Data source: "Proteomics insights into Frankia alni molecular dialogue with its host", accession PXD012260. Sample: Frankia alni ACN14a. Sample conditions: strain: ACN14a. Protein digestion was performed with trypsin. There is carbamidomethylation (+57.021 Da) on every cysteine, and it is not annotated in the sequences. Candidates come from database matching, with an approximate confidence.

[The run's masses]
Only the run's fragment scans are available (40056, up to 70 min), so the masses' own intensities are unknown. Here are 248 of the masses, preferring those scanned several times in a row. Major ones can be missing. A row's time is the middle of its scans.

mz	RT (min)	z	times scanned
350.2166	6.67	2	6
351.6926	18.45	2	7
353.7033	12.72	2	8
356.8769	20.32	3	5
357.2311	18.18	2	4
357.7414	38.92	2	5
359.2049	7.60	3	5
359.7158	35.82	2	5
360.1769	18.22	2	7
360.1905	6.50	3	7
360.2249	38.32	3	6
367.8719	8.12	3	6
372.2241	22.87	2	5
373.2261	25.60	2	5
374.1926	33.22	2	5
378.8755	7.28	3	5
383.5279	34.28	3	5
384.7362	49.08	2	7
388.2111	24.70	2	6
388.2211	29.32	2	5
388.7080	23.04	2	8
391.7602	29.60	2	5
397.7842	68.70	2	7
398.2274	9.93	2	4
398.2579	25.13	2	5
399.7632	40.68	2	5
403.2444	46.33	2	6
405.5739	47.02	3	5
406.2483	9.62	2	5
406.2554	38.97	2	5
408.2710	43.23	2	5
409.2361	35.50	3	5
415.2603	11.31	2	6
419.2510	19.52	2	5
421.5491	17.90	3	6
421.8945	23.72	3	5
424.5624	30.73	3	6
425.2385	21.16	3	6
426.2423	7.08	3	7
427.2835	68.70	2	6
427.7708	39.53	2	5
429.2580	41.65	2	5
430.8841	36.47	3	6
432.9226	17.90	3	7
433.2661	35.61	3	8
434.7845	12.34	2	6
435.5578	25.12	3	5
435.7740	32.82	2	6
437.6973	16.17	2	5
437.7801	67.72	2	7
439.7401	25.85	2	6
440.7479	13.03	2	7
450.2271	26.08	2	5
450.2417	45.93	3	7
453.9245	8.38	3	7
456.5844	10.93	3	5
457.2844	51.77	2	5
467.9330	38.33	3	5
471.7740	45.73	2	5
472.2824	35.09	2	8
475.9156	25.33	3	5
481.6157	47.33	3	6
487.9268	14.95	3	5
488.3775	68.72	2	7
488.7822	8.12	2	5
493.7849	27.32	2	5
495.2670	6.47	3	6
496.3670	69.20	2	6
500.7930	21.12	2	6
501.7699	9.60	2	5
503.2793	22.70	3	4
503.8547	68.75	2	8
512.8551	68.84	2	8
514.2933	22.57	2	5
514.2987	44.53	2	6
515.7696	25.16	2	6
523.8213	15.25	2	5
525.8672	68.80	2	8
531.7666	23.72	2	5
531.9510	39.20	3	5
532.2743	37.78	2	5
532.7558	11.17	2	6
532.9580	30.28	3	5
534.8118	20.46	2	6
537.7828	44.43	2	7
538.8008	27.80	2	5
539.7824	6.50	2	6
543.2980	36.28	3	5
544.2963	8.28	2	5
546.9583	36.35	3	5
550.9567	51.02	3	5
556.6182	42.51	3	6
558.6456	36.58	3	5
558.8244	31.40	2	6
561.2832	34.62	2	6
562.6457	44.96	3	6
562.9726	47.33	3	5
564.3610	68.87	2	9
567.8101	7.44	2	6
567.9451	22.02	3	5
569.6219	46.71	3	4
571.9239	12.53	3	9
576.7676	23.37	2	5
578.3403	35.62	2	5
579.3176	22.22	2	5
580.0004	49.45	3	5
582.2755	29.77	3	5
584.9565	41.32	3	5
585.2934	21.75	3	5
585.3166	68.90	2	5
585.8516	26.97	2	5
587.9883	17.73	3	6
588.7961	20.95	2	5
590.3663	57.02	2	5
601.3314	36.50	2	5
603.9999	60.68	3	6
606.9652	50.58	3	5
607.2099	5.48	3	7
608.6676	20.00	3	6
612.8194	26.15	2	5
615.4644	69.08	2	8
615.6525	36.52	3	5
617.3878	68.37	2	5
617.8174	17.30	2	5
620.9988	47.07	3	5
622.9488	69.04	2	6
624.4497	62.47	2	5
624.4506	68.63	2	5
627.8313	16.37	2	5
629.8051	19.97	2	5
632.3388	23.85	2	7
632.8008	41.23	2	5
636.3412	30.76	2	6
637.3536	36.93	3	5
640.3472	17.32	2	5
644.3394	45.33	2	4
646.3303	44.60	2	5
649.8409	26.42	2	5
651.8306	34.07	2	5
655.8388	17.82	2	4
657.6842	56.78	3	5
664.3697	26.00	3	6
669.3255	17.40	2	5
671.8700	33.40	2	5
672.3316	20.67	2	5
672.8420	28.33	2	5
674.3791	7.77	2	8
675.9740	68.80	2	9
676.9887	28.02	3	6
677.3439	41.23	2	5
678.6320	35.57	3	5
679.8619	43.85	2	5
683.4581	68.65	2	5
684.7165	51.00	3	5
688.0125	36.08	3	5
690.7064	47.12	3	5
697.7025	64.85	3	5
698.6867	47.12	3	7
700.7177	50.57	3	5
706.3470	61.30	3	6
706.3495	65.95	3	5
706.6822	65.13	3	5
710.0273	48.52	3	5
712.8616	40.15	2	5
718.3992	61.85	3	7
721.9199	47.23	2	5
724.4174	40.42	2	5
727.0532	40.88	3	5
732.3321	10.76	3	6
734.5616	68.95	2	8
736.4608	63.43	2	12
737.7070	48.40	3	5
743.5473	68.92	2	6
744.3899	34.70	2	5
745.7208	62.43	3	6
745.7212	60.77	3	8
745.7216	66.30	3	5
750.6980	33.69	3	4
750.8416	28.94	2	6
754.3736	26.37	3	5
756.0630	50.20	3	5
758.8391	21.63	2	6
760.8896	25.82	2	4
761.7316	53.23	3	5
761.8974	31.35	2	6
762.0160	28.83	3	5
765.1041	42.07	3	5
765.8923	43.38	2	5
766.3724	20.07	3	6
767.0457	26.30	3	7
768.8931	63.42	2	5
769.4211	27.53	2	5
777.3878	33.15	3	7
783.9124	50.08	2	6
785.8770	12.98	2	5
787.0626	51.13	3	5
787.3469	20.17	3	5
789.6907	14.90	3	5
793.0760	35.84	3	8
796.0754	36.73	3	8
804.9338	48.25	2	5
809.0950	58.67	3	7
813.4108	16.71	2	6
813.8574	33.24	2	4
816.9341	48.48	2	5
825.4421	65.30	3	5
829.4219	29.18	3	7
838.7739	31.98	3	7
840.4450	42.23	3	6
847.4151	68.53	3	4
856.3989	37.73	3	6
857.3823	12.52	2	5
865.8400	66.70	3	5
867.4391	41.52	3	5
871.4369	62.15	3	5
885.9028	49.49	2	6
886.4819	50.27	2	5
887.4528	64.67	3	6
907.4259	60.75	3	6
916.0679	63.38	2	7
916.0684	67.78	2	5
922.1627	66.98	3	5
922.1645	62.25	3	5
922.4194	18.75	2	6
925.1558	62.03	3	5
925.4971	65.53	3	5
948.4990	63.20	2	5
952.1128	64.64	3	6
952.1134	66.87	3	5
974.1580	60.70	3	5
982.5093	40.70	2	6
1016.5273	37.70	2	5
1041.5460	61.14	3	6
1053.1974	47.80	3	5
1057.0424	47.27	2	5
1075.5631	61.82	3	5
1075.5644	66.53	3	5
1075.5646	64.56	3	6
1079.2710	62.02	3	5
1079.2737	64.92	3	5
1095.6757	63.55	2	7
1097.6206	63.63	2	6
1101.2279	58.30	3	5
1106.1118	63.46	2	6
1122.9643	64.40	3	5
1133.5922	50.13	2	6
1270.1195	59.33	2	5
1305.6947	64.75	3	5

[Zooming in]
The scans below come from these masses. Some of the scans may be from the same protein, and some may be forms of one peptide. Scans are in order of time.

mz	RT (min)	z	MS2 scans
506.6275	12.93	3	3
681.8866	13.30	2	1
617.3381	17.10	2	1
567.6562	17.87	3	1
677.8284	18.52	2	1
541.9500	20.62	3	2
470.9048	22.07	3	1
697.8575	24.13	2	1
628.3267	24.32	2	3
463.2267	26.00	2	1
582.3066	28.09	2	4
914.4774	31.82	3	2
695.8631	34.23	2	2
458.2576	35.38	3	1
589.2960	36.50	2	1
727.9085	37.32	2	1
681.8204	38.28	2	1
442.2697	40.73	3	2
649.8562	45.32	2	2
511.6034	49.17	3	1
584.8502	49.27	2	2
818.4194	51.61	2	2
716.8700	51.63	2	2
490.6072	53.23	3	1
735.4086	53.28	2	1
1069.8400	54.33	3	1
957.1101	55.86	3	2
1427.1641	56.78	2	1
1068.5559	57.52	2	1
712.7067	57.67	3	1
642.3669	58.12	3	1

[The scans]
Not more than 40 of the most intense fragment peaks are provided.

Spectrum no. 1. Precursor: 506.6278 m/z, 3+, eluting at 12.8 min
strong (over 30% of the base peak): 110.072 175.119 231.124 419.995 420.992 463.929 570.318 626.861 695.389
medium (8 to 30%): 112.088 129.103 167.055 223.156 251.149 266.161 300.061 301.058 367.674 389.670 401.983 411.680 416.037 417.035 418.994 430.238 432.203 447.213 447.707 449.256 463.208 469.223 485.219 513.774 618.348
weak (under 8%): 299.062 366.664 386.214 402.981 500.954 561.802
Matches: {"KHIIESAHASLRR": "almost certain, 99%"}
Source protein: Potassium channel beta chain (FRAAL5130, Q0RFH3)
Annotated peaks: {"175.119": "y1+ +R", "449.256": "y8++", "513.774": "y9++ +E", "570.318": "y10++ +I", "626.861": "y11++ +I", "695.389": "y12++ +H", "463.929": "y12+++", "266.161": "b2+ +KH", "561.802": "y10-NH3++", "618.348": "y11-NH3++", "500.954": "precursor-NH3+++", "223.156": "int(HI-CO)", "251.149": "int(HI)", "110.072": "immonium H", "112.088": "immonium R-NH3"}

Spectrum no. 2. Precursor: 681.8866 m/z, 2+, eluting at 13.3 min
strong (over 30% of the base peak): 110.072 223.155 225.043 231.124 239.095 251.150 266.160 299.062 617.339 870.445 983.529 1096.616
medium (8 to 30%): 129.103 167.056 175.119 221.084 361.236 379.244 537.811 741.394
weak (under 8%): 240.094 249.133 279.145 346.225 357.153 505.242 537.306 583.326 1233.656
Matches: {"KHIIESAHASLR via the M+1 peak": "almost certain, 99%"}
Source protein: Potassium channel beta chain (FRAAL5130, Q0RFH3)
Annotated peaks: {"175.119": "y1+ +R", "583.326": "y5+", "741.394": "y7+ +SA", "870.445": "y8+ +E", "983.529": "y9+ +I", "1096.616": "y10+ +I", "1233.656": "y11+ +H", "617.339": "y11++", "266.160": "b2+ +KH", "379.244": "b3+ +I", "249.133": "b2-NH3+", "361.236": "b3-H2O+", "223.155": "int(HI-CO)", "251.150": "int(HI)", "110.072": "immonium H"}

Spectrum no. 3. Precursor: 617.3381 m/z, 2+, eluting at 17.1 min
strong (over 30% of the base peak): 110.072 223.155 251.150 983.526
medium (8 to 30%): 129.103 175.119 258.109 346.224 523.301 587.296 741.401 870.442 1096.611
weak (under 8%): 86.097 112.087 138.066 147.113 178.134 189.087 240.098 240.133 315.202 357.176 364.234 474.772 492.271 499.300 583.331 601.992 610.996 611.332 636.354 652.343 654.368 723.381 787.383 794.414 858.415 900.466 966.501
Matches: {"HIIESAHASLR": "almost certain, 99%"}
Source protein: Potassium channel beta chain (FRAAL5130, Q0RFH3)
Annotated peaks: {"175.119": "y1+ +R", "583.331": "y5+", "654.368": "y6+ +A", "741.401": "y7+ +S", "870.442": "y8+ +E", "983.526": "y9+ +I", "492.271": "y9++", "1096.611": "y10+ +I", "251.150": "b2+ +HI", "364.234": "b3+ +I", "636.354": "y6-H2O+", "966.501": "y9-NH3+", "346.224": "b3-H2O+", "223.155": "a2+", "86.097": "immonium L/I", "110.072": "immonium H", "112.087": "immonium R-NH3"}

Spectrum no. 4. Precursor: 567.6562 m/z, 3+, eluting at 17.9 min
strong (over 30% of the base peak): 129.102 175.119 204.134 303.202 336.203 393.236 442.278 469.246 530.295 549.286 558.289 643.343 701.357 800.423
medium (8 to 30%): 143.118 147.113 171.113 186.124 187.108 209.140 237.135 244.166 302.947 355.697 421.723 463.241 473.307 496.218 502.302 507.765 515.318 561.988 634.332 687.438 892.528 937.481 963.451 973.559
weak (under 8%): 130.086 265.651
Matches: {"RVHHPTNTATIGIVGK": "almost certain, 99%"}
Source protein: CTP synthase (pyrG, Q0RFC7)
Annotated peaks: {"147.113": "y1+ +K", "204.134": "y2+ +G", "303.202": "y3+ +V", "473.307": "y5+ +GI", "687.438": "y7+ +TI", "973.559": "y10+ +NTA", "393.236": "b3+ +RVH", "530.295": "b4+ +H", "265.651": "b4++", "421.723": "b7++ +PTN", "507.765": "b9++ +TA", "558.289": "b10++ +T", "643.343": "b12++ +IG", "129.102": "y1-H2O+", "130.086": "y1-NH3+", "186.124": "y2-H2O+", "187.108": "y2-NH3+", "355.697": "b6-H2O++", "463.241": "b8-H2O++", "549.286": "b10-H2O++", "634.332": "b12-H2O++", "502.302": "a4+", "143.118": "int(IG-CO)", "171.113": "int(IG)", "209.140": "int(VH-CO)", "237.135": "int(VH)"}

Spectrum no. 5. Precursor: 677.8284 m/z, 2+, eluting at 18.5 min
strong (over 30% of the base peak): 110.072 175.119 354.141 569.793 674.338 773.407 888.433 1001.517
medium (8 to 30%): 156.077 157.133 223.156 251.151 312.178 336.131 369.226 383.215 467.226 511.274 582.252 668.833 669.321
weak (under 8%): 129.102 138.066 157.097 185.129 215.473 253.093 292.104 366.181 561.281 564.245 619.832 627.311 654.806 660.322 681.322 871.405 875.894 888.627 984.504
Matches: {"TDHLDVYQAHR": "almost certain, 99%"}
Source protein: Potassium channel beta chain (FRAAL5130, Q0RFH3)
Annotated peaks: {"175.119": "y1+ +R", "312.178": "y2+ +H", "383.215": "y3+ +A", "511.274": "y4+ +Q", "674.338": "y5+ +Y", "773.407": "y6+ +V", "888.433": "y7+ +D", "1001.517": "y8+ +L", "569.793": "y9++ +H", "627.311": "y10++ +D", "354.141": "b3+ +TDH", "467.226": "b4+ +L", "582.252": "b5+ +D", "681.322": "b6+ +V", "871.405": "y7-NH3+", "561.281": "y9-NH3++", "336.131": "b3-H2O+", "564.245": "b5-H2O+", "669.321": "precursor-NH3++", "223.156": "int(HL-CO)", "251.151": "int(HL)", "253.093": "int(DH)", "366.181": "int(DHL)", "110.072": "immonium H"}

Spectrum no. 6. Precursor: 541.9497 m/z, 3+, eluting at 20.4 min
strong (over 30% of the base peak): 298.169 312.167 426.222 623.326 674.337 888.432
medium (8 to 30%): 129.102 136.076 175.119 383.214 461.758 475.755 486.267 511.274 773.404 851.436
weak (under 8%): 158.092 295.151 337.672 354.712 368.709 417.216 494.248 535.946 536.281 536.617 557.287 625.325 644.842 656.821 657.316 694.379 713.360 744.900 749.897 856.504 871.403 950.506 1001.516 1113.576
Relative to scan 5, this peptide measures about 269.19 Da heavier. The peaks in common include that scan's y1+, y3+, y4+, y5+, y6+, y7+ and y8+. Shifted by that mass: scan 5's b3+ to 623.326 (b5+ here), b5+ to 851.436 (b7+ here), b6+ to 950.506 (b8+ here).
Matches: {"LRTDHLDVYQAHR": "almost certain, 99%"}
Source protein: Potassium channel beta chain (FRAAL5130, Q0RFH3)
Annotated peaks: {"175.119": "y1+ +R", "383.214": "y3+ +AH", "511.274": "y4+ +Q", "674.337": "y5+ +Y", "337.672": "y5++", "773.404": "y6+ +V", "888.432": "y7+ +D", "1001.516": "y8+ +L", "486.267": "b4+", "623.326": "b5+ +H", "312.167": "b5++", "368.709": "b6++ +L", "851.436": "b7+ +D", "426.222": "b7++", "950.506": "b8+ +V", "475.755": "b8++", "1113.576": "b9+ +Y", "557.287": "b9++", "158.092": "y1-NH3+", "295.151": "y2-NH3+", "494.248": "y4-NH3+", "657.316": "y5-NH3+", "871.403": "y7-NH3+", "417.216": "b7-H2O++", "535.946": "precursor-H2O+++", "136.076": "immonium Y"}

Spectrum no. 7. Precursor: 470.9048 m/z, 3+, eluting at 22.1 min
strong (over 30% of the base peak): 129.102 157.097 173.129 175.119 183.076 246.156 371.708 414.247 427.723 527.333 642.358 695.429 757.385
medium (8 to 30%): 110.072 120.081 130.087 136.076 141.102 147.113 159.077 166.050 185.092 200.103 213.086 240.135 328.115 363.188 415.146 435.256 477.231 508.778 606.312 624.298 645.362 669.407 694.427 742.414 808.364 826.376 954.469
Matches: {"AQGTVKW(ox)FNSEK": "more likely than not, 75%"}
Source protein: Cold-shock protein nucleic acid-binding domain (cspD, Q0RT26), if the peptide is right
Annotated peaks: {"147.113": "y1+ +K", "363.188": "y3+ +SE", "477.231": "y4+ +N", "624.298": "y5+ +F", "826.376": "y6+ +W(ox)", "954.469": "y7+ +K", "606.312": "y10++ +GTV", "200.103": "b2+ +AQ", "129.102": "y1-H2O+", "130.087": "y1-NH3+", "808.364": "y6-H2O+", "183.076": "b2-NH3+", "120.081": "immonium F"}

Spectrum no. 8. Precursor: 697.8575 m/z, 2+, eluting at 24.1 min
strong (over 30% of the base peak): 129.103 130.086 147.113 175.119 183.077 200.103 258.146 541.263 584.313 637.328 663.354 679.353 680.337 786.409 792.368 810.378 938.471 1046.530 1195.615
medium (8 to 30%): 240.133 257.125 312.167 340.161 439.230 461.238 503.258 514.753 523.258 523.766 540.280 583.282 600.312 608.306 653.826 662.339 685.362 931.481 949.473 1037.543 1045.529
Matches: {"AQGTVKWFNSEK": "almost certain, 99%"}
Source protein: Cold-shock protein nucleic acid-binding domain (cspD, Q0RT26)
Annotated peaks: {"147.113": "y1+ +K", "810.378": "y6+", "938.471": "y7+ +K", "1037.543": "y8+ +V", "1195.615": "y10+ +GT", "662.339": "y11++ +Q", "200.103": "b2+ +AQ", "257.125": "b3+ +G", "129.103": "y1-H2O+", "130.086": "y1-NH3+", "258.146": "y2-H2O+", "792.368": "y6-H2O+", "653.826": "y11-NH3++", "183.077": "b2-NH3+", "340.161": "b4-H2O+", "439.230": "b5-H2O+"}

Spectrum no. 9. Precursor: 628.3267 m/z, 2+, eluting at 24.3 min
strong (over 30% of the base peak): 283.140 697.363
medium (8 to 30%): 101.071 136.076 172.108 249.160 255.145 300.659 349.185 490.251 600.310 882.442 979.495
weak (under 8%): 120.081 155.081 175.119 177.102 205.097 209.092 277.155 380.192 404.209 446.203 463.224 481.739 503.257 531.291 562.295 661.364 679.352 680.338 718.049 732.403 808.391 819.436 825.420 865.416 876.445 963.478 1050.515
Matches: {"YLPGQPPPSGSR": "almost certain, 99%"}
Source protein: Potassium channel beta chain (FRAAL5130, Q0RFH3)
Annotated peaks: {"175.119": "y1+ +R", "503.257": "y5+", "600.310": "y6+ +P", "300.659": "y6++", "697.363": "y7+ +P", "349.185": "y7++", "825.420": "y8+ +Q", "882.442": "y9+ +G", "979.495": "y10+ +P", "490.251": "y10++", "277.155": "b2+ +YL", "679.352": "y7-H2O+", "680.338": "y7-NH3+", "808.391": "y8-NH3+", "404.209": "y8-H2O++", "865.416": "y9-NH3+", "481.739": "y10-NH3++", "249.160": "a2+", "155.081": "int(PG)", "283.140": "int(PGQ)", "380.192": "int(PGQP)", "101.071": "immonium Q", "136.076": "immonium Y"}

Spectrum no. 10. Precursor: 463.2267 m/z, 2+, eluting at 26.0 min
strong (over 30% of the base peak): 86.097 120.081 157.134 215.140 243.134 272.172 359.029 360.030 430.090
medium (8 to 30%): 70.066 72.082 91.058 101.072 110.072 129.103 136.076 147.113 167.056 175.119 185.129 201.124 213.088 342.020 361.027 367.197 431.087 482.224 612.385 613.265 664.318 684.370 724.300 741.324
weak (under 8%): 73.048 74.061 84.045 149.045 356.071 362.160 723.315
Matches: {"AIQMDGYK": "highly likely, 90%"}
Source protein: Cold-shock protein nucleic acid-binding domain (cspD, Q0RT26)
Annotated peaks: {"147.113": "y1+ +K", "367.197": "y3+ +GY", "482.224": "y4+ +D", "613.265": "y5+ +M", "741.324": "y6+ +Q", "185.129": "b2+ +AI", "129.103": "y1-H2O+", "723.315": "y6-H2O+", "724.300": "y6-NH3+", "362.160": "y6-H2O++", "157.134": "a2+", "84.045": "immonium Q-NH3", "86.097": "immonium L/I", "101.072": "immonium Q", "136.076": "immonium Y"}

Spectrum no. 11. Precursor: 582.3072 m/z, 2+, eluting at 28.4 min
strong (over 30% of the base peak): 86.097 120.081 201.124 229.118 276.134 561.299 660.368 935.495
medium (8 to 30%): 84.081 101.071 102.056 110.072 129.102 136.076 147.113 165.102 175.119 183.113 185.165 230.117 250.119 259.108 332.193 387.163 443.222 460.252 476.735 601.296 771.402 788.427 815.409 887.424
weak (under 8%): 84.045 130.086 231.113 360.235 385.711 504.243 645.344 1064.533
Matches: {"VEFQVTQGQK": "almost certain, 99%"}
Source protein: Cold-shock protein nucleic acid-binding domain (cspD, Q0RT26)
Annotated peaks: {"147.113": "y1+ +K", "332.193": "y3+ +GQ", "460.252": "y4+ +Q", "561.299": "y5+ +T", "660.368": "y6+ +V", "788.427": "y7+ +Q", "935.495": "y8+ +F", "1064.533": "y9+ +E", "229.118": "b2+ +VE", "504.243": "b4+ +FQ", "129.102": "y1-H2O+", "130.086": "y1-NH3+", "443.222": "y4-NH3+", "771.402": "y7-NH3+", "385.711": "y7-H2O++", "201.124": "a2+", "276.134": "int(FQ)", "84.045": "immonium E-H2O", "84.081": "immonium K-NH3", "101.071": "immonium Q", "102.056": "immonium E", "120.081": "immonium F"}

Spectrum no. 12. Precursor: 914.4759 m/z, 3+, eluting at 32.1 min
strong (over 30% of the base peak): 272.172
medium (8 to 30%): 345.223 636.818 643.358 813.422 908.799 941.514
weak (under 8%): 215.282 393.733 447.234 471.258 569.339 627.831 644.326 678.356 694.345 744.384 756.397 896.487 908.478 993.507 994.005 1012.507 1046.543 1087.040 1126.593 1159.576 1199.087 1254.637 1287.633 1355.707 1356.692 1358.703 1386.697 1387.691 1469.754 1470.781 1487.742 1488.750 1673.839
Matches: {"ALEEGQRVEFQVTQGQKGPQADAVR": "highly likely, 90%"}
Source protein: Cold-shock protein nucleic acid-binding domain (cspD, Q0RT26)
Annotated peaks: {"345.223": "y3+ +AVR", "756.397": "y7+", "813.422": "y8+ +G", "941.514": "y9+ +K", "471.258": "y9++", "1126.593": "y11+ +GQ", "1254.637": "y12+ +Q", "627.831": "y12++", "1355.707": "y13+ +T", "678.356": "y13++", "1012.507": "b9+", "1159.576": "b10+ +F", "1287.633": "b11+ +Q", "644.326": "b11++", "1386.697": "b12+ +V", "1487.742": "b13+ +T", "744.384": "b13++", "993.507": "b18++", "1199.087": "b22++", "1469.754": "b13-H2O+", "1358.703": "a12+", "908.478": "precursor-H2O+++", "908.799": "precursor-NH3+++", "994.005": "b18++ M+1", "1387.691": "b12+ M+1"}

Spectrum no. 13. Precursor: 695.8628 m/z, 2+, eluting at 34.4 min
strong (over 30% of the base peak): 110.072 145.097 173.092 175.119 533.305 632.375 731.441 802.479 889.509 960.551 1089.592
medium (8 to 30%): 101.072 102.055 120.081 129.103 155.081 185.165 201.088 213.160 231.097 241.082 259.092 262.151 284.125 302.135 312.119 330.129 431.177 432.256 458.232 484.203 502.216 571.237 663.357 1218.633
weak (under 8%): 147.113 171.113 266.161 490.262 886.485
Matches: {"TAEEASAVVTSAVR": "almost certain, 99%"}
Source protein: FAD-dependent oxidoreductase (FRAAL0734, Q0RSQ3)
Annotated peaks: {"175.119": "y1+ +R", "432.256": "y4+ +SAV", "533.305": "y5+ +T", "632.375": "y6+ +V", "731.441": "y7+ +V", "802.479": "y8+ +A", "889.509": "y9+ +S", "960.551": "y10+ +A", "1089.592": "y11+ +E", "1218.633": "y12+ +E", "173.092": "b2+ +TA", "302.135": "b3+ +E", "431.177": "b4+ +E", "502.216": "b5+ +A", "155.081": "b2-H2O+", "284.125": "b3-H2O+", "484.203": "b5-H2O+", "571.237": "b6-H2O+", "145.097": "a2+", "171.113": "int(AV)", "201.088": "int(AE)", "231.097": "int(EE-CO)", "241.082": "int(EE-H2O)", "259.092": "int(EE)", "312.119": "int(AEE-H2O)", "330.129": "int(AEE)", "102.055": "immonium E"}

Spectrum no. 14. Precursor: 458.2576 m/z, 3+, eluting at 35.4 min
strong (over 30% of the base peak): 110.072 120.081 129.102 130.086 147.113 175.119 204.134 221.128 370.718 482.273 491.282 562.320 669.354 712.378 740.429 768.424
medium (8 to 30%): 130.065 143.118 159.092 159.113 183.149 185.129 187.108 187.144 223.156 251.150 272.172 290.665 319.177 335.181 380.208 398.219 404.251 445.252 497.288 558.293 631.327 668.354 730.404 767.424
Matches: {"HIFVTGGVASSLGK": "almost certain, 99%"}
Source protein: CTP synthase (pyrG, Q0RFC7)
Annotated peaks: {"147.113": "y1+ +K", "204.134": "y2+ +G", "159.113": "y3++ +L", "404.251": "y4+ +S", "491.282": "y5+ +S", "562.320": "y6+ +A", "251.150": "b2+ +HI", "398.219": "b3+ +F", "497.288": "b4+ +V", "712.378": "b7+ +TGG", "129.102": "y1-H2O+", "130.086": "y1-NH3+", "187.108": "y2-NH3+", "380.208": "b3-H2O+", "290.665": "b5-H2O++", "319.177": "b6-H2O++", "223.156": "a2+", "110.072": "immonium H", "120.081": "immonium F"}

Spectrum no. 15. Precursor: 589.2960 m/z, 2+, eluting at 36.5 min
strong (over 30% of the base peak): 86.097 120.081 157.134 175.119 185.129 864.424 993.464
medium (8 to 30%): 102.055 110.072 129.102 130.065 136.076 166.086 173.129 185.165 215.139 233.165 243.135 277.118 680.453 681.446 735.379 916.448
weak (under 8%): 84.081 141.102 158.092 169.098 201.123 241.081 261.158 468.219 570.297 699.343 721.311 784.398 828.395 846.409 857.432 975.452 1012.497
Matches: {"ALEEGQRVEF": "almost certain, 99%"}
Source protein: Cold-shock protein nucleic acid-binding domain (cspD, Q0RT26)
Annotated peaks: {"166.086": "y1+ +F", "735.379": "y6+", "864.424": "y7+ +E", "993.464": "y8+ +E", "185.129": "b2+ +AL", "784.398": "b7+", "1012.497": "b9+ +VE", "277.118": "y2-H2O+", "846.409": "y7-H2O+", "975.452": "y8-H2O+", "157.134": "a2+", "215.139": "int(LE-CO)", "243.135": "int(LE)", "86.097": "immonium L/I", "102.055": "immonium E", "120.081": "immonium F"}

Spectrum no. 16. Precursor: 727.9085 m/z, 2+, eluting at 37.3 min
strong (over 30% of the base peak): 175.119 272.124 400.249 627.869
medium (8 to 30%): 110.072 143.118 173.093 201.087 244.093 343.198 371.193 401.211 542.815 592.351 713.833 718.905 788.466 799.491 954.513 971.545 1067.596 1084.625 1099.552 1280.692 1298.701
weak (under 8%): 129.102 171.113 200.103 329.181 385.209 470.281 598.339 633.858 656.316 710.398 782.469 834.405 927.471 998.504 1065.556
Matches: {"AEAVLGDALQGVRR": "highly likely, 90%"}
Source protein: Potassium channel beta chain (FRAAL5130, Q0RFH3)
Annotated peaks: {"175.119": "y1+ +R", "799.491": "y7+", "400.249": "y7++", "971.545": "y9+ +GD", "1084.625": "y10+ +L", "542.815": "y10++", "592.351": "y11++ +V", "627.869": "y12++ +A", "201.087": "b2+ +AE", "272.124": "b3+ +A", "371.193": "b4+ +V", "1280.692": "b13+", "470.281": "y4-NH3+", "598.339": "y5-NH3+", "782.469": "y7-NH3+", "954.513": "y9-NH3+", "1067.596": "y10-NH3+", "173.093": "a2+", "343.198": "a4+", "718.905": "precursor-H2O++", "143.118": "int(AV-CO)", "171.113": "int(AV)", "244.093": "int(GDA)", "385.209": "int(VLGD)"}

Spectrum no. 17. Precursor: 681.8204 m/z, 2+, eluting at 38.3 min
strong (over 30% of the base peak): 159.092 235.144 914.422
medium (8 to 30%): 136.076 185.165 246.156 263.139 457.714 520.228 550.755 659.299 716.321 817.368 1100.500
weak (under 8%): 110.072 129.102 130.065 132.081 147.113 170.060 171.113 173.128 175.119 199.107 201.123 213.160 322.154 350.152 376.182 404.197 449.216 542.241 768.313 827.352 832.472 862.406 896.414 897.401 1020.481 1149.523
Matches: {"VYWPTGPGENDK": "almost certain, 99%"}
Source protein: Potassium channel beta chain (FRAAL5130, Q0RFH3)
Annotated peaks: {"147.113": "y1+ +K", "376.182": "y3+ +ND", "659.299": "y6+ +PGE", "716.321": "y7+ +G", "817.368": "y8+ +T", "914.422": "y9+ +P", "457.714": "y9++", "1100.500": "y10+ +W", "550.755": "y10++", "263.139": "b2+ +VY", "449.216": "b3+ +W", "129.102": "y1-H2O+", "350.152": "y7-NH3++", "896.414": "y9-H2O+", "897.401": "y9-NH3+", "542.241": "y10-NH3++", "235.144": "a2+", "171.113": "int(PT-CO)", "199.107": "int(PT)", "136.076": "immonium Y", "159.092": "immonium W"}

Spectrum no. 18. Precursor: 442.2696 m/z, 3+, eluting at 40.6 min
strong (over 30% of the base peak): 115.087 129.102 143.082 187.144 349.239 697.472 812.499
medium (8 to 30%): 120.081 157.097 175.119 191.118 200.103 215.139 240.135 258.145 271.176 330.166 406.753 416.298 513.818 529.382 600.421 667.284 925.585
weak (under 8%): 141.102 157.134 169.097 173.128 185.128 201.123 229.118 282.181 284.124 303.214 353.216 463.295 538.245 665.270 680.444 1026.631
Matches: {"AAGVTLDPALLKR": "almost certain, 99%"}
Source protein: Potassium channel beta chain (FRAAL5130, Q0RFH3)
Annotated peaks: {"175.119": "y1+ +R", "303.214": "y2+ +K", "416.298": "y3+ +L", "529.382": "y4+ +L", "600.421": "y5+ +A", "697.472": "y6+ +P", "349.239": "y6++", "812.499": "y7+ +D", "406.753": "y7++", "925.585": "y8+ +L", "463.295": "y8++", "1026.631": "y9+ +T", "513.818": "y9++", "143.082": "b2+ +AA", "200.103": "b3+ +G", "680.444": "y6-NH3+", "115.087": "a2+", "129.102": "int(GV-CO)", "141.102": "int(PA-CO)", "157.097": "int(GV)", "157.134": "int(AL-CO)", "169.097": "int(PA)", "173.128": "int(VT-CO)", "185.128": "int(AL)", "187.144": "int(TL-CO)", "201.123": "int(VT)", "215.139": "int(TL)", "229.118": "int(LD)", "240.135": "int(GVT-H2O)", "258.145": "int(GVT)", "282.181": "int(PAL)", "284.124": "int(DPA)", "330.166": "int(TLD)"}

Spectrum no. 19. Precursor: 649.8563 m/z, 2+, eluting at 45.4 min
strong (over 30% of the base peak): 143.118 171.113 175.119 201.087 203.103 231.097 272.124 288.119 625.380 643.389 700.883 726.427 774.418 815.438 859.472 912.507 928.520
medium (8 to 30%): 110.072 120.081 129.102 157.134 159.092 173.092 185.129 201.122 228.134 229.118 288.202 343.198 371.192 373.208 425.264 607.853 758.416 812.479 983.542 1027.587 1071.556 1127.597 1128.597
Compared with scan 16, this peptide measures about 156.10 Da lighter. Shared peaks include that scan's b2+, b3+, b4+ and y1+. Shifted by that mass: scan 16's y7+ to 643.389 (y6+ here), y9+ to 815.438 (y8+ here), y10+ to 928.520 (y9+ here).
Matches: {"AEAVLGDALQGVR": "almost certain, 99%"}
Source protein: Potassium channel beta chain (FRAAL5130, Q0RFH3)
Annotated peaks: {"175.119": "y1+ +R", "643.389": "y6+", "758.416": "y7+ +D", "815.438": "y8+ +G", "928.520": "y9+ +L", "1027.587": "y10+ +V", "201.087": "b2+ +AE", "272.124": "b3+ +A", "371.192": "b4+ +V", "173.092": "a2+", "343.198": "a4+"}

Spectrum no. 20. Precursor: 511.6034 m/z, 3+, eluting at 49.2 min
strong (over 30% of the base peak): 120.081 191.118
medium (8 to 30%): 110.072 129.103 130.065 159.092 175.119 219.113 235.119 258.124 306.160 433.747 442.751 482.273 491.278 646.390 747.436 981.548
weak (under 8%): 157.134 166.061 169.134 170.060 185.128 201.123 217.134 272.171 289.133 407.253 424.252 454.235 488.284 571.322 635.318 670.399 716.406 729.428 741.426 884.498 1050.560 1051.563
Matches: {"FAWFPHTSTALVR": "almost certain, 99%"}
Source protein: FAD-dependent oxidoreductase (FRAAL0734, Q0RSQ3)
Annotated peaks: {"175.119": "y1+ +R", "646.390": "y6+", "747.436": "y7+ +T", "884.498": "y8+ +H", "442.751": "y8++", "981.548": "y9+ +P", "491.278": "y9++", "219.113": "b2+ +FA", "729.428": "y7-H2O+", "433.747": "y8-H2O++", "482.273": "y9-H2O++", "191.118": "a2+", "157.134": "int(AL-CO)", "185.128": "int(AL)", "235.119": "int(PH)", "258.124": "int(AW)", "110.072": "immonium H", "120.081": "immonium F", "159.092": "immonium W"}

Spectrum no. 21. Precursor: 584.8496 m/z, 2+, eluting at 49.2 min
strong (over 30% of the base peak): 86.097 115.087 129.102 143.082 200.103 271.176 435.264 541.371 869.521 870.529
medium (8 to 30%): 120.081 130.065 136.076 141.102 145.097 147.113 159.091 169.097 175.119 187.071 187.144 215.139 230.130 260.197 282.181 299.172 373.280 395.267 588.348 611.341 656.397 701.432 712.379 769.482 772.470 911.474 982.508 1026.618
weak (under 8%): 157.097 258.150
Compared with scan 18, this peptide measures about 156.10 Da lighter. The peaks in common include that scan's b2+ and b3+. Moved by the same mass: that scan's y2+ to 147.113 (y1+ here), y3+ to 260.197 (y2+ here), y4+ to 373.280 (y3+ here), y6+ to 541.371 (y5+ here), y7+ to 656.397 (y6+ here).
Matches: {"AAGVTLDPALLK": "almost certain, 99%"}
Source protein: Potassium channel beta chain (FRAAL5130, Q0RFH3)
Annotated peaks: {"147.113": "y1+ +K", "260.197": "y2+ +L", "373.280": "y3+ +L", "541.371": "y5+ +PA", "656.397": "y6+ +D", "769.482": "y7+ +L", "870.529": "y8+ +T", "1026.618": "y10+ +GV", "143.082": "b2+ +AA", "200.103": "b3+ +G", "299.172": "b4+ +V", "129.102": "y1-H2O+", "115.087": "a2+", "271.176": "a4+", "141.102": "int(PA-CO)", "157.097": "int(GV)", "169.097": "int(PA)", "187.144": "int(TL-CO)", "215.139": "int(TL)", "282.181": "int(PAL)", "395.267": "int(PALL)", "86.097": "immonium L/I"}

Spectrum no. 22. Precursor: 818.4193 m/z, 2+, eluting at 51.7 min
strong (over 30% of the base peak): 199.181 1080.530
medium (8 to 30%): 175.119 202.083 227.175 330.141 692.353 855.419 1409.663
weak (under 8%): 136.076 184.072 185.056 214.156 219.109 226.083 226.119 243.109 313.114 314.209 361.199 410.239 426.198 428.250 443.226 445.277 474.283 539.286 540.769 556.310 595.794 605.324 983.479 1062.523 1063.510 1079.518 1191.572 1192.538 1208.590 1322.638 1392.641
Matches: {"IISNQPQYSMLWR": "almost certain, 99%"}
Source protein: Potassium channel beta chain (FRAAL5130, Q0RFH3)
Annotated peaks: {"175.119": "y1+ +R", "361.199": "y2+ +W", "474.283": "y3+ +L", "605.324": "y4+ +M", "692.353": "y5+ +S", "855.419": "y6+ +Y", "983.479": "y7+ +Q", "1080.530": "y8+ +P", "540.769": "y8++", "1208.590": "y9+ +Q", "1322.638": "y10+ +N", "1409.663": "y11+ +S", "227.175": "b2+ +II", "314.209": "b3+ +S", "428.250": "b4+ +N", "556.310": "b5+ +Q", "1062.523": "y8-H2O+", "1063.510": "y8-NH3+", "1191.572": "y9-NH3+", "595.794": "y9-H2O++", "1392.641": "y11-NH3+", "410.239": "b4-H2O+", "539.286": "b5-NH3+", "199.181": "a2+", "184.072": "int(SN-H2O)", "202.083": "int(SN)", "226.119": "int(QP)", "243.109": "int(NQ)", "330.141": "int(SNQ)", "443.226": "int(ISNQ)", "136.076": "immonium Y"}

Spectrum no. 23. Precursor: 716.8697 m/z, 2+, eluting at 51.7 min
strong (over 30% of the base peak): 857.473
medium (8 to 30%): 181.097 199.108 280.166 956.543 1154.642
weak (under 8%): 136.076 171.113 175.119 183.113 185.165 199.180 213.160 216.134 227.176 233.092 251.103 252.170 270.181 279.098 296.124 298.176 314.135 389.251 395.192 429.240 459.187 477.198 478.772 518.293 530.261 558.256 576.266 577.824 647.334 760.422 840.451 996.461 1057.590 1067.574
Matches: {"YDPTVPLEETLR": "almost certain, 99%"}
Source protein: Potassium channel beta chain (FRAAL5130, Q0RFH3)
Annotated peaks: {"175.119": "y1+ +R", "389.251": "y3+ +TL", "518.293": "y4+ +E", "647.334": "y5+ +E", "760.422": "y6+ +L", "857.473": "y7+ +P", "429.240": "y7++", "956.543": "y8+ +V", "478.772": "y8++", "1057.590": "y9+ +T", "1154.642": "y10+ +P", "577.824": "y10++", "279.098": "b2+ +YD", "477.198": "b4+ +PT", "576.266": "b5+ +V", "840.451": "y7-NH3+", "459.187": "b4-H2O+", "558.256": "b5-H2O+", "251.103": "a2+", "171.113": "int(PT-CO)", "181.097": "int(PT-H2O)", "199.108": "int(PT)", "280.166": "int(PTV-H2O)", "296.124": "int(DPT-H2O)", "298.176": "int(PTV)", "314.135": "int(DPT)", "136.076": "immonium Y"}

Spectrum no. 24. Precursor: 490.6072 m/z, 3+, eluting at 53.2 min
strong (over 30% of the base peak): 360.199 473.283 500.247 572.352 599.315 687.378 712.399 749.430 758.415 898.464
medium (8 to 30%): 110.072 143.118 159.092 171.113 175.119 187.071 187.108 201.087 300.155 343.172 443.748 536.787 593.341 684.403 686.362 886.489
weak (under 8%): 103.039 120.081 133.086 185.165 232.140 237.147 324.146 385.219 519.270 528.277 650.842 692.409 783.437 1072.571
Matches: {"RIDDVLADVIQRG": "almost certain, 99%"}
Source protein: Potassium channel beta chain (FRAAL5130, Q0RFH3)
Annotated peaks: {"232.140": "y2+ +RG", "360.199": "y3+ +Q", "473.283": "y4+ +I", "237.147": "y4++", "572.352": "y5+ +V", "687.378": "y6+ +D", "758.415": "y7+ +A", "385.219": "b3+ +RID", "500.247": "b4+ +D", "599.315": "b5+ +V", "712.399": "b6+ +L", "783.437": "b7+ +A", "898.464": "b8+ +D", "343.172": "y3-NH3+", "684.403": "a6+", "187.071": "int(AD)"}
Probable second peptide in the scan: VAEVWHGVASLFR (3+, m/z 490.93): b2+ 171.113, y1+ 175.119, b3+ 300.155, y5+ 593.341, y6+ 692.409, y7+ 749.430, y8+ 886.489, y9+ 1072.571

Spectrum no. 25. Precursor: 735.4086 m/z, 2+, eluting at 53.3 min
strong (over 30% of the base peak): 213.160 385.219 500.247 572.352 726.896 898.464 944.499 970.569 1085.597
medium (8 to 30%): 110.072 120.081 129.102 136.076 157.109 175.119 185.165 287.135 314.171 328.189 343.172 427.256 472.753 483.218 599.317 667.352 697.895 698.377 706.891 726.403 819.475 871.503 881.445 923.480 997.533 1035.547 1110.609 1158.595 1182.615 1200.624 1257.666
The same neutral mass as scan 24, in a different charge state and at about the same time. Shared peaks include that scan's b3+, b4+, b5+, b8+ and y5+.
Matches: {"RIDDVLADVIQRG": "almost certain, 99%"}
Source protein: Potassium channel beta chain (FRAAL5130, Q0RFH3)
Annotated peaks: {"572.352": "y5+", "871.503": "y8+ +LAD", "970.569": "y9+ +V", "1085.597": "y10+ +D", "1200.624": "y11+ +D", "385.219": "b3+ +RID", "500.247": "b4+ +D", "599.317": "b5+ +V", "898.464": "b8+ +LAD", "997.533": "b9+ +V", "1110.609": "b10+ +I", "697.895": "b12++ +QR", "343.172": "y3-NH3+", "1182.615": "y11-H2O+", "483.218": "b4-NH3+", "881.445": "b8-NH3+", "726.403": "precursor-H2O++", "726.896": "precursor-NH3++", "185.165": "int(VL-CO)", "213.160": "int(VL)", "328.189": "int(DVL)"}

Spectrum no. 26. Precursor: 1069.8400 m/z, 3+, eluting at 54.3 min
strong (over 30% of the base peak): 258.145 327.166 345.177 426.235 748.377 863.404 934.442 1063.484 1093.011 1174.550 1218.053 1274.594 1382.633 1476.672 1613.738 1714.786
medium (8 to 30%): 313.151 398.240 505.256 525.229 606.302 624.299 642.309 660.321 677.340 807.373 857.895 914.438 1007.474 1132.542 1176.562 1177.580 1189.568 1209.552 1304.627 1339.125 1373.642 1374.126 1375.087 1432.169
Matches: {"SGLSVSEISYGNWITHGDQIEADAATACVR": "almost certain, 99%"}
Source protein: Potassium channel beta chain (FRAAL5130, Q0RFH3)
Annotated peaks: {"505.256": "y4+", "606.302": "y5+ +T", "677.340": "y6+ +A", "748.377": "y7+ +A", "863.404": "y8+ +D", "934.442": "y9+ +A", "1063.484": "y10+ +E", "1176.562": "y11+ +I", "1304.627": "y12+ +Q", "1476.672": "y14+ +GD", "1613.738": "y15+ +H", "807.373": "y15++", "1714.786": "y16+ +T", "857.895": "y16++", "914.438": "y17++ +I", "1007.474": "y18++ +W", "1093.011": "y20++ +GN", "1174.550": "y21++ +Y", "1218.053": "y22++ +S", "1274.594": "y23++ +I", "1339.125": "y24++ +E", "1382.633": "y25++ +S", "1432.169": "y26++ +V", "258.145": "b3+ +SGL", "345.177": "b4+ +S", "660.321": "b7+ +VSE", "1209.552": "y22-NH3++", "1373.642": "y25-H2O++", "1374.126": "y25-NH3++", "327.166": "b4-H2O+", "426.235": "b5-H2O+", "642.309": "b7-H2O+"}

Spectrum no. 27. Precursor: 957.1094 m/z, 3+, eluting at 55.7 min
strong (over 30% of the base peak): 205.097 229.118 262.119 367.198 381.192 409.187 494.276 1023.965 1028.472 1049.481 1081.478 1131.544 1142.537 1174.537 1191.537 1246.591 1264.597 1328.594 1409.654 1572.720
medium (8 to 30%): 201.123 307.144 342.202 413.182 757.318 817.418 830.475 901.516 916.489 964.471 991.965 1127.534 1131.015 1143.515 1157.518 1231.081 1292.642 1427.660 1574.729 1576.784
Matches: {"GFGFISVDGGGSDVFVHYSAIQM(ox)DGYK": "almost certain, 98%"}
Source protein: Cold-shock protein nucleic acid-binding domain (cspD, Q0RT26)
Annotated peaks: {"367.198": "y3+ +GYK", "757.318": "y6+ +QM(ox)D", "1028.472": "y9+ +SAI", "1191.537": "y10+ +Y", "1328.594": "y11+ +H", "1427.660": "y12+ +V", "1574.729": "y13+ +F", "1023.965": "y19++", "1131.015": "y21++ +VD", "1174.537": "y22++ +S", "1231.081": "y23++ +I", "205.097": "b2+ +GF", "262.119": "b3+ +G", "409.187": "b4+ +F", "964.471": "y9-CH4SO+", "1127.534": "y10-CH4SO+", "1264.597": "y11-CH4SO+", "1409.654": "y12-H2O+", "991.965": "y19-CH4SO++", "1142.537": "y22-CH4SO++", "381.192": "a4+", "201.123": "int(IS)"}
Probable second peptide in the scan: VEIYYDDDASLDVLAGR (2+, m/z 957.46): b2+ 229.118, b3+ 342.202, y8+ 830.475, y9+ 901.516, y12+ 1246.591, y14+ 1572.720

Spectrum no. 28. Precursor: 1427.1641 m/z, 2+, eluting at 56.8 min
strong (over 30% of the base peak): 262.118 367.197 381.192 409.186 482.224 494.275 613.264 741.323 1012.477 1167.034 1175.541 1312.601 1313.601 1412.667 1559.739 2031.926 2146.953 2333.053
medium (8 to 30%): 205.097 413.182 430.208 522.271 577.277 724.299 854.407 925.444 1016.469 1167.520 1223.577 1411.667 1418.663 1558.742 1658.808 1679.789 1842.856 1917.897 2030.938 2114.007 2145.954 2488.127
Relative to scan 27, the neutral mass is about 15.99 Da lighter. Recurring here: scan 27's b2+, b3+, b4+ and y3+. Shifted by that mass: that scan's y6+ to 741.323, y9+ to 1012.477, y10+ to 1175.541, y11+ to 1312.601, y12+ to 1411.667.
Matches: {"GFGFISVDGGGSDVFVHYSAIQMDGYK": "almost certain, 99%"}
Source protein: Cold-shock protein nucleic acid-binding domain (cspD, Q0RT26)
Annotated peaks: {"367.197": "y3+ +GYK", "482.224": "y4+ +D", "613.264": "y5+ +M", "741.323": "y6+ +Q", "854.407": "y7+ +I", "925.444": "y8+ +A", "1012.477": "y9+ +S", "1175.541": "y10+ +Y", "1312.601": "y11+ +H", "1411.667": "y12+ +V", "1558.742": "y13+ +F", "2030.938": "y19+", "2145.954": "y20+ +D", "205.097": "b2+ +GF", "262.118": "b3+ +G", "409.186": "b4+ +F", "522.271": "b5+ +I", "724.299": "y6-NH3+", "381.192": "a4+", "494.275": "a5+", "1313.601": "y11+ M+1", "1412.667": "y12+ M+1", "1559.739": "y13+ M+1"}

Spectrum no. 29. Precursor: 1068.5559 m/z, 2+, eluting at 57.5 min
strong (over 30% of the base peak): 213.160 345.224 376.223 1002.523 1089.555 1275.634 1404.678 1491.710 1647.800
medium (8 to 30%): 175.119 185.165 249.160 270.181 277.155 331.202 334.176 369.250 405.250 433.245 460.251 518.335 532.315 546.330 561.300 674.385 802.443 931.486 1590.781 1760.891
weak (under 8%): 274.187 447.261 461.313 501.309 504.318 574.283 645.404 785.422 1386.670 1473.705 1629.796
Matches: {"VLYIGVSEWSAEQITDAVR": "almost certain, 99%"}
Source protein: Potassium channel beta chain (FRAAL5130, Q0RFH3)
Annotated peaks: {"175.119": "y1+ +R", "274.187": "y2+ +V", "345.224": "y3+ +A", "460.251": "y4+ +D", "561.300": "y5+ +T", "674.385": "y6+ +I", "802.443": "y7+ +Q", "931.486": "y8+ +E", "1002.523": "y9+ +A", "1089.555": "y10+ +S", "1275.634": "y11+ +W", "1404.678": "y12+ +E", "1491.710": "y13+ +S", "1590.781": "y14+ +V", "1647.800": "y15+ +G", "1760.891": "y16+ +I", "213.160": "b2+ +VL", "376.223": "b3+ +Y", "546.330": "b5+ +IG", "645.404": "b6+ +V", "785.422": "y7-NH3+", "1386.670": "y12-H2O+", "1473.705": "y13-H2O+", "1629.796": "y15-H2O+", "185.165": "a2+", "518.335": "a5+", "249.160": "int(LY-CO)", "270.181": "int(IGV)", "277.155": "int(LY)", "334.176": "int(YIG)", "433.245": "int(YIGV)", "447.261": "int(LYIG)"}

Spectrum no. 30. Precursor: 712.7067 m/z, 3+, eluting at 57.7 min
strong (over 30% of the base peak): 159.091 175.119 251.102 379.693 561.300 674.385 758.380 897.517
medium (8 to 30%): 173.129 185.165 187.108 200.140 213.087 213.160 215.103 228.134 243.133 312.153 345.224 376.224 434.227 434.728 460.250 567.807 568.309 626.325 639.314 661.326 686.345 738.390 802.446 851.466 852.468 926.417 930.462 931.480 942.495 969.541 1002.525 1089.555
Same neutral mass as scan 29, in a different charge state and at about the same time. The peaks in common include that scan's y3+, y4+, y5+, y6+, y7+, y8+, y9+ and y10+.
Matches: {"VLYIGVSEWSAEQITDAVR": "almost certain, 99%"}
Source protein: Potassium channel beta chain (FRAAL5130, Q0RFH3)
Annotated peaks: {"175.119": "y1+ +R", "345.224": "y3+ +AV", "460.250": "y4+ +D", "561.300": "y5+ +T", "674.385": "y6+ +I", "802.446": "y7+ +Q", "931.480": "y8+ +E", "1002.525": "y9+ +A", "1089.555": "y10+ +S", "213.160": "b2+ +VL", "376.224": "b3+ +Y", "185.165": "a2+", "159.091": "immonium W"}

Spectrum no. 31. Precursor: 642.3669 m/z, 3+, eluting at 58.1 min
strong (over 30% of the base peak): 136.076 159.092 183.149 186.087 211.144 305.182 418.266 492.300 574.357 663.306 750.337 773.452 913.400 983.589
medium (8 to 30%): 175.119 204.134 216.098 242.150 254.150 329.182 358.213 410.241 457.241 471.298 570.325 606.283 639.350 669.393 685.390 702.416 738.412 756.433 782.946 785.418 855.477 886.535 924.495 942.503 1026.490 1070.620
Matches: {"AGISQIVWSPIAQGVLTGK": "almost certain, 99%"}
Source protein: Potassium channel beta chain (FRAAL5130, Q0RFH3)
Annotated peaks: {"204.134": "y2+ +GK", "305.182": "y3+ +T", "418.266": "y4+ +L", "574.357": "y6+ +GV", "702.416": "y7+ +Q", "773.452": "y8+ +A", "886.535": "y9+ +I", "983.589": "y10+ +P", "492.300": "y10++", "1070.620": "y11+ +S", "242.150": "b3+ +AGI", "329.182": "b4+ +S", "457.241": "b5+ +Q", "570.325": "b6+ +I", "669.393": "b7+ +V", "855.477": "b8+ +W", "942.503": "b9+ +S", "685.390": "y7-NH3+", "756.433": "y8-NH3+", "924.495": "b9-H2O+", "183.149": "int(PI-CO)", "211.144": "int(PI)", "216.098": "int(SQ)", "410.241": "int(PIAQ)", "159.092": "immonium W"}
Probable second peptide in the scan: ANLEPIFLLYSGGGETSR (3+, m/z 642.00): y1+ 175.119, b2+ 186.087, y6+ 606.283, y7+ 663.306, y8+ 750.337, b7+ 785.418, y9+ 913.400, y10+ 1026.490

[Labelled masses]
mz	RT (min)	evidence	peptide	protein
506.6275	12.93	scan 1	KHIIESAHASLRR	Potassium channel beta chain (Q0RFH3)
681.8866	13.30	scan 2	KHIIESAHASLR via the M+1 peak	Potassium channel beta chain (Q0RFH3)
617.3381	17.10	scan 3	HIIESAHASLR	Potassium channel beta chain (Q0RFH3)
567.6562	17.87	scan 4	RVHHPTNTATIGIVGK	pyrG
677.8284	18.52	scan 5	TDHLDVYQAHR	Potassium channel beta chain (Q0RFH3)
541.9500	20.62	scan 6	LRTDHLDVYQAHR	Potassium channel beta chain (Q0RFH3)
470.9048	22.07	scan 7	AQGTVKW(ox)FNSEK (uncertain)	cspD, if the peptide is right
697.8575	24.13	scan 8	AQGTVKWFNSEK	cspD
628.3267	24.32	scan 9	YLPGQPPPSGSR	Potassium channel beta chain (Q0RFH3)
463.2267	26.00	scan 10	AIQMDGYK	cspD
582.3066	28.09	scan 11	VEFQVTQGQK	cspD
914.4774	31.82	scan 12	ALEEGQRVEFQVTQGQKGPQADAVR	cspD
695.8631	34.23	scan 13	TAEEASAVVTSAVR	FAD-dependent oxidoreductase (Q0RSQ3)
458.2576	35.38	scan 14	HIFVTGGVASSLGK	pyrG
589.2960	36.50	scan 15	ALEEGQRVEF	cspD
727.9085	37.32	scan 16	AEAVLGDALQGVRR	Potassium channel beta chain (Q0RFH3)
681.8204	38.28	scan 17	VYWPTGPGENDK	Potassium channel beta chain (Q0RFH3)
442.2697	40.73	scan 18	AAGVTLDPALLKR	Potassium channel beta chain (Q0RFH3)
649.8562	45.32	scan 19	AEAVLGDALQGVR	Potassium channel beta chain (Q0RFH3)
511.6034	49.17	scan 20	FAWFPHTSTALVR	FAD-dependent oxidoreductase (Q0RSQ3)
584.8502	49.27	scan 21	AAGVTLDPALLK	Potassium channel beta chain (Q0RFH3)
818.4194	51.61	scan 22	IISNQPQYSMLWR	Potassium channel beta chain (Q0RFH3)
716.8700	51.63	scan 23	YDPTVPLEETLR	Potassium channel beta chain (Q0RFH3)
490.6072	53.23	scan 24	RIDDVLADVIQRG	Potassium channel beta chain (Q0RFH3)
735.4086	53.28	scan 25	RIDDVLADVIQRG	Potassium channel beta chain (Q0RFH3)
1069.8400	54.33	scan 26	SGLSVSEISYGNWITHGDQIEADAATACVR	Potassium channel beta chain (Q0RFH3)
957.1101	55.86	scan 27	GFGFISVDGGGSDVFVHYSAIQM(ox)DGYK	cspD
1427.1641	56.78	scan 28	GFGFISVDGGGSDVFVHYSAIQMDGYK	cspD
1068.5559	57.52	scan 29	VLYIGVSEWSAEQITDAVR	Potassium channel beta chain (Q0RFH3)
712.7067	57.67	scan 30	VLYIGVSEWSAEQITDAVR	Potassium channel beta chain (Q0RFH3)
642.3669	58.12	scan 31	AGISQIVWSPIAQGVLTGK	Potassium channel beta chain (Q0RFH3)

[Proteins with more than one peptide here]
- Scans 1, 2, 3, 5, 6, 9, 16, 17, 18, 19, 21, 22, 23, 24, 25, 26, 29, 30 and 31: 17 peptides of Potassium channel beta chain (FRAAL5130, Q0RFH3). These scans cover residues 9-38, 59-72, 81-92, 97-134, 145-163, 173-185, 198-228 and 297-321 of its 321 residues.
- Scans 4 and 14: 2 peptides of CTP synthase (pyrG, Q0RFC7). These scans cover residues 9-22 and 287-302 of its 624 residues.
- Scans 8, 10, 11, 12, 15, 27 and 28: 6 peptides of Cold-shock protein nucleic acid-binding domain (cspD, Q0RT26). These scans cover residues 2-65 of its 67 residues. Scan 7 may belong here too.
- Scans 13 and 20: 2 peptides of FAD-dependent oxidoreductase (FRAAL0734, Q0RSQ3). These scans cover residues 13-26 and 204-216 of its 450 residues.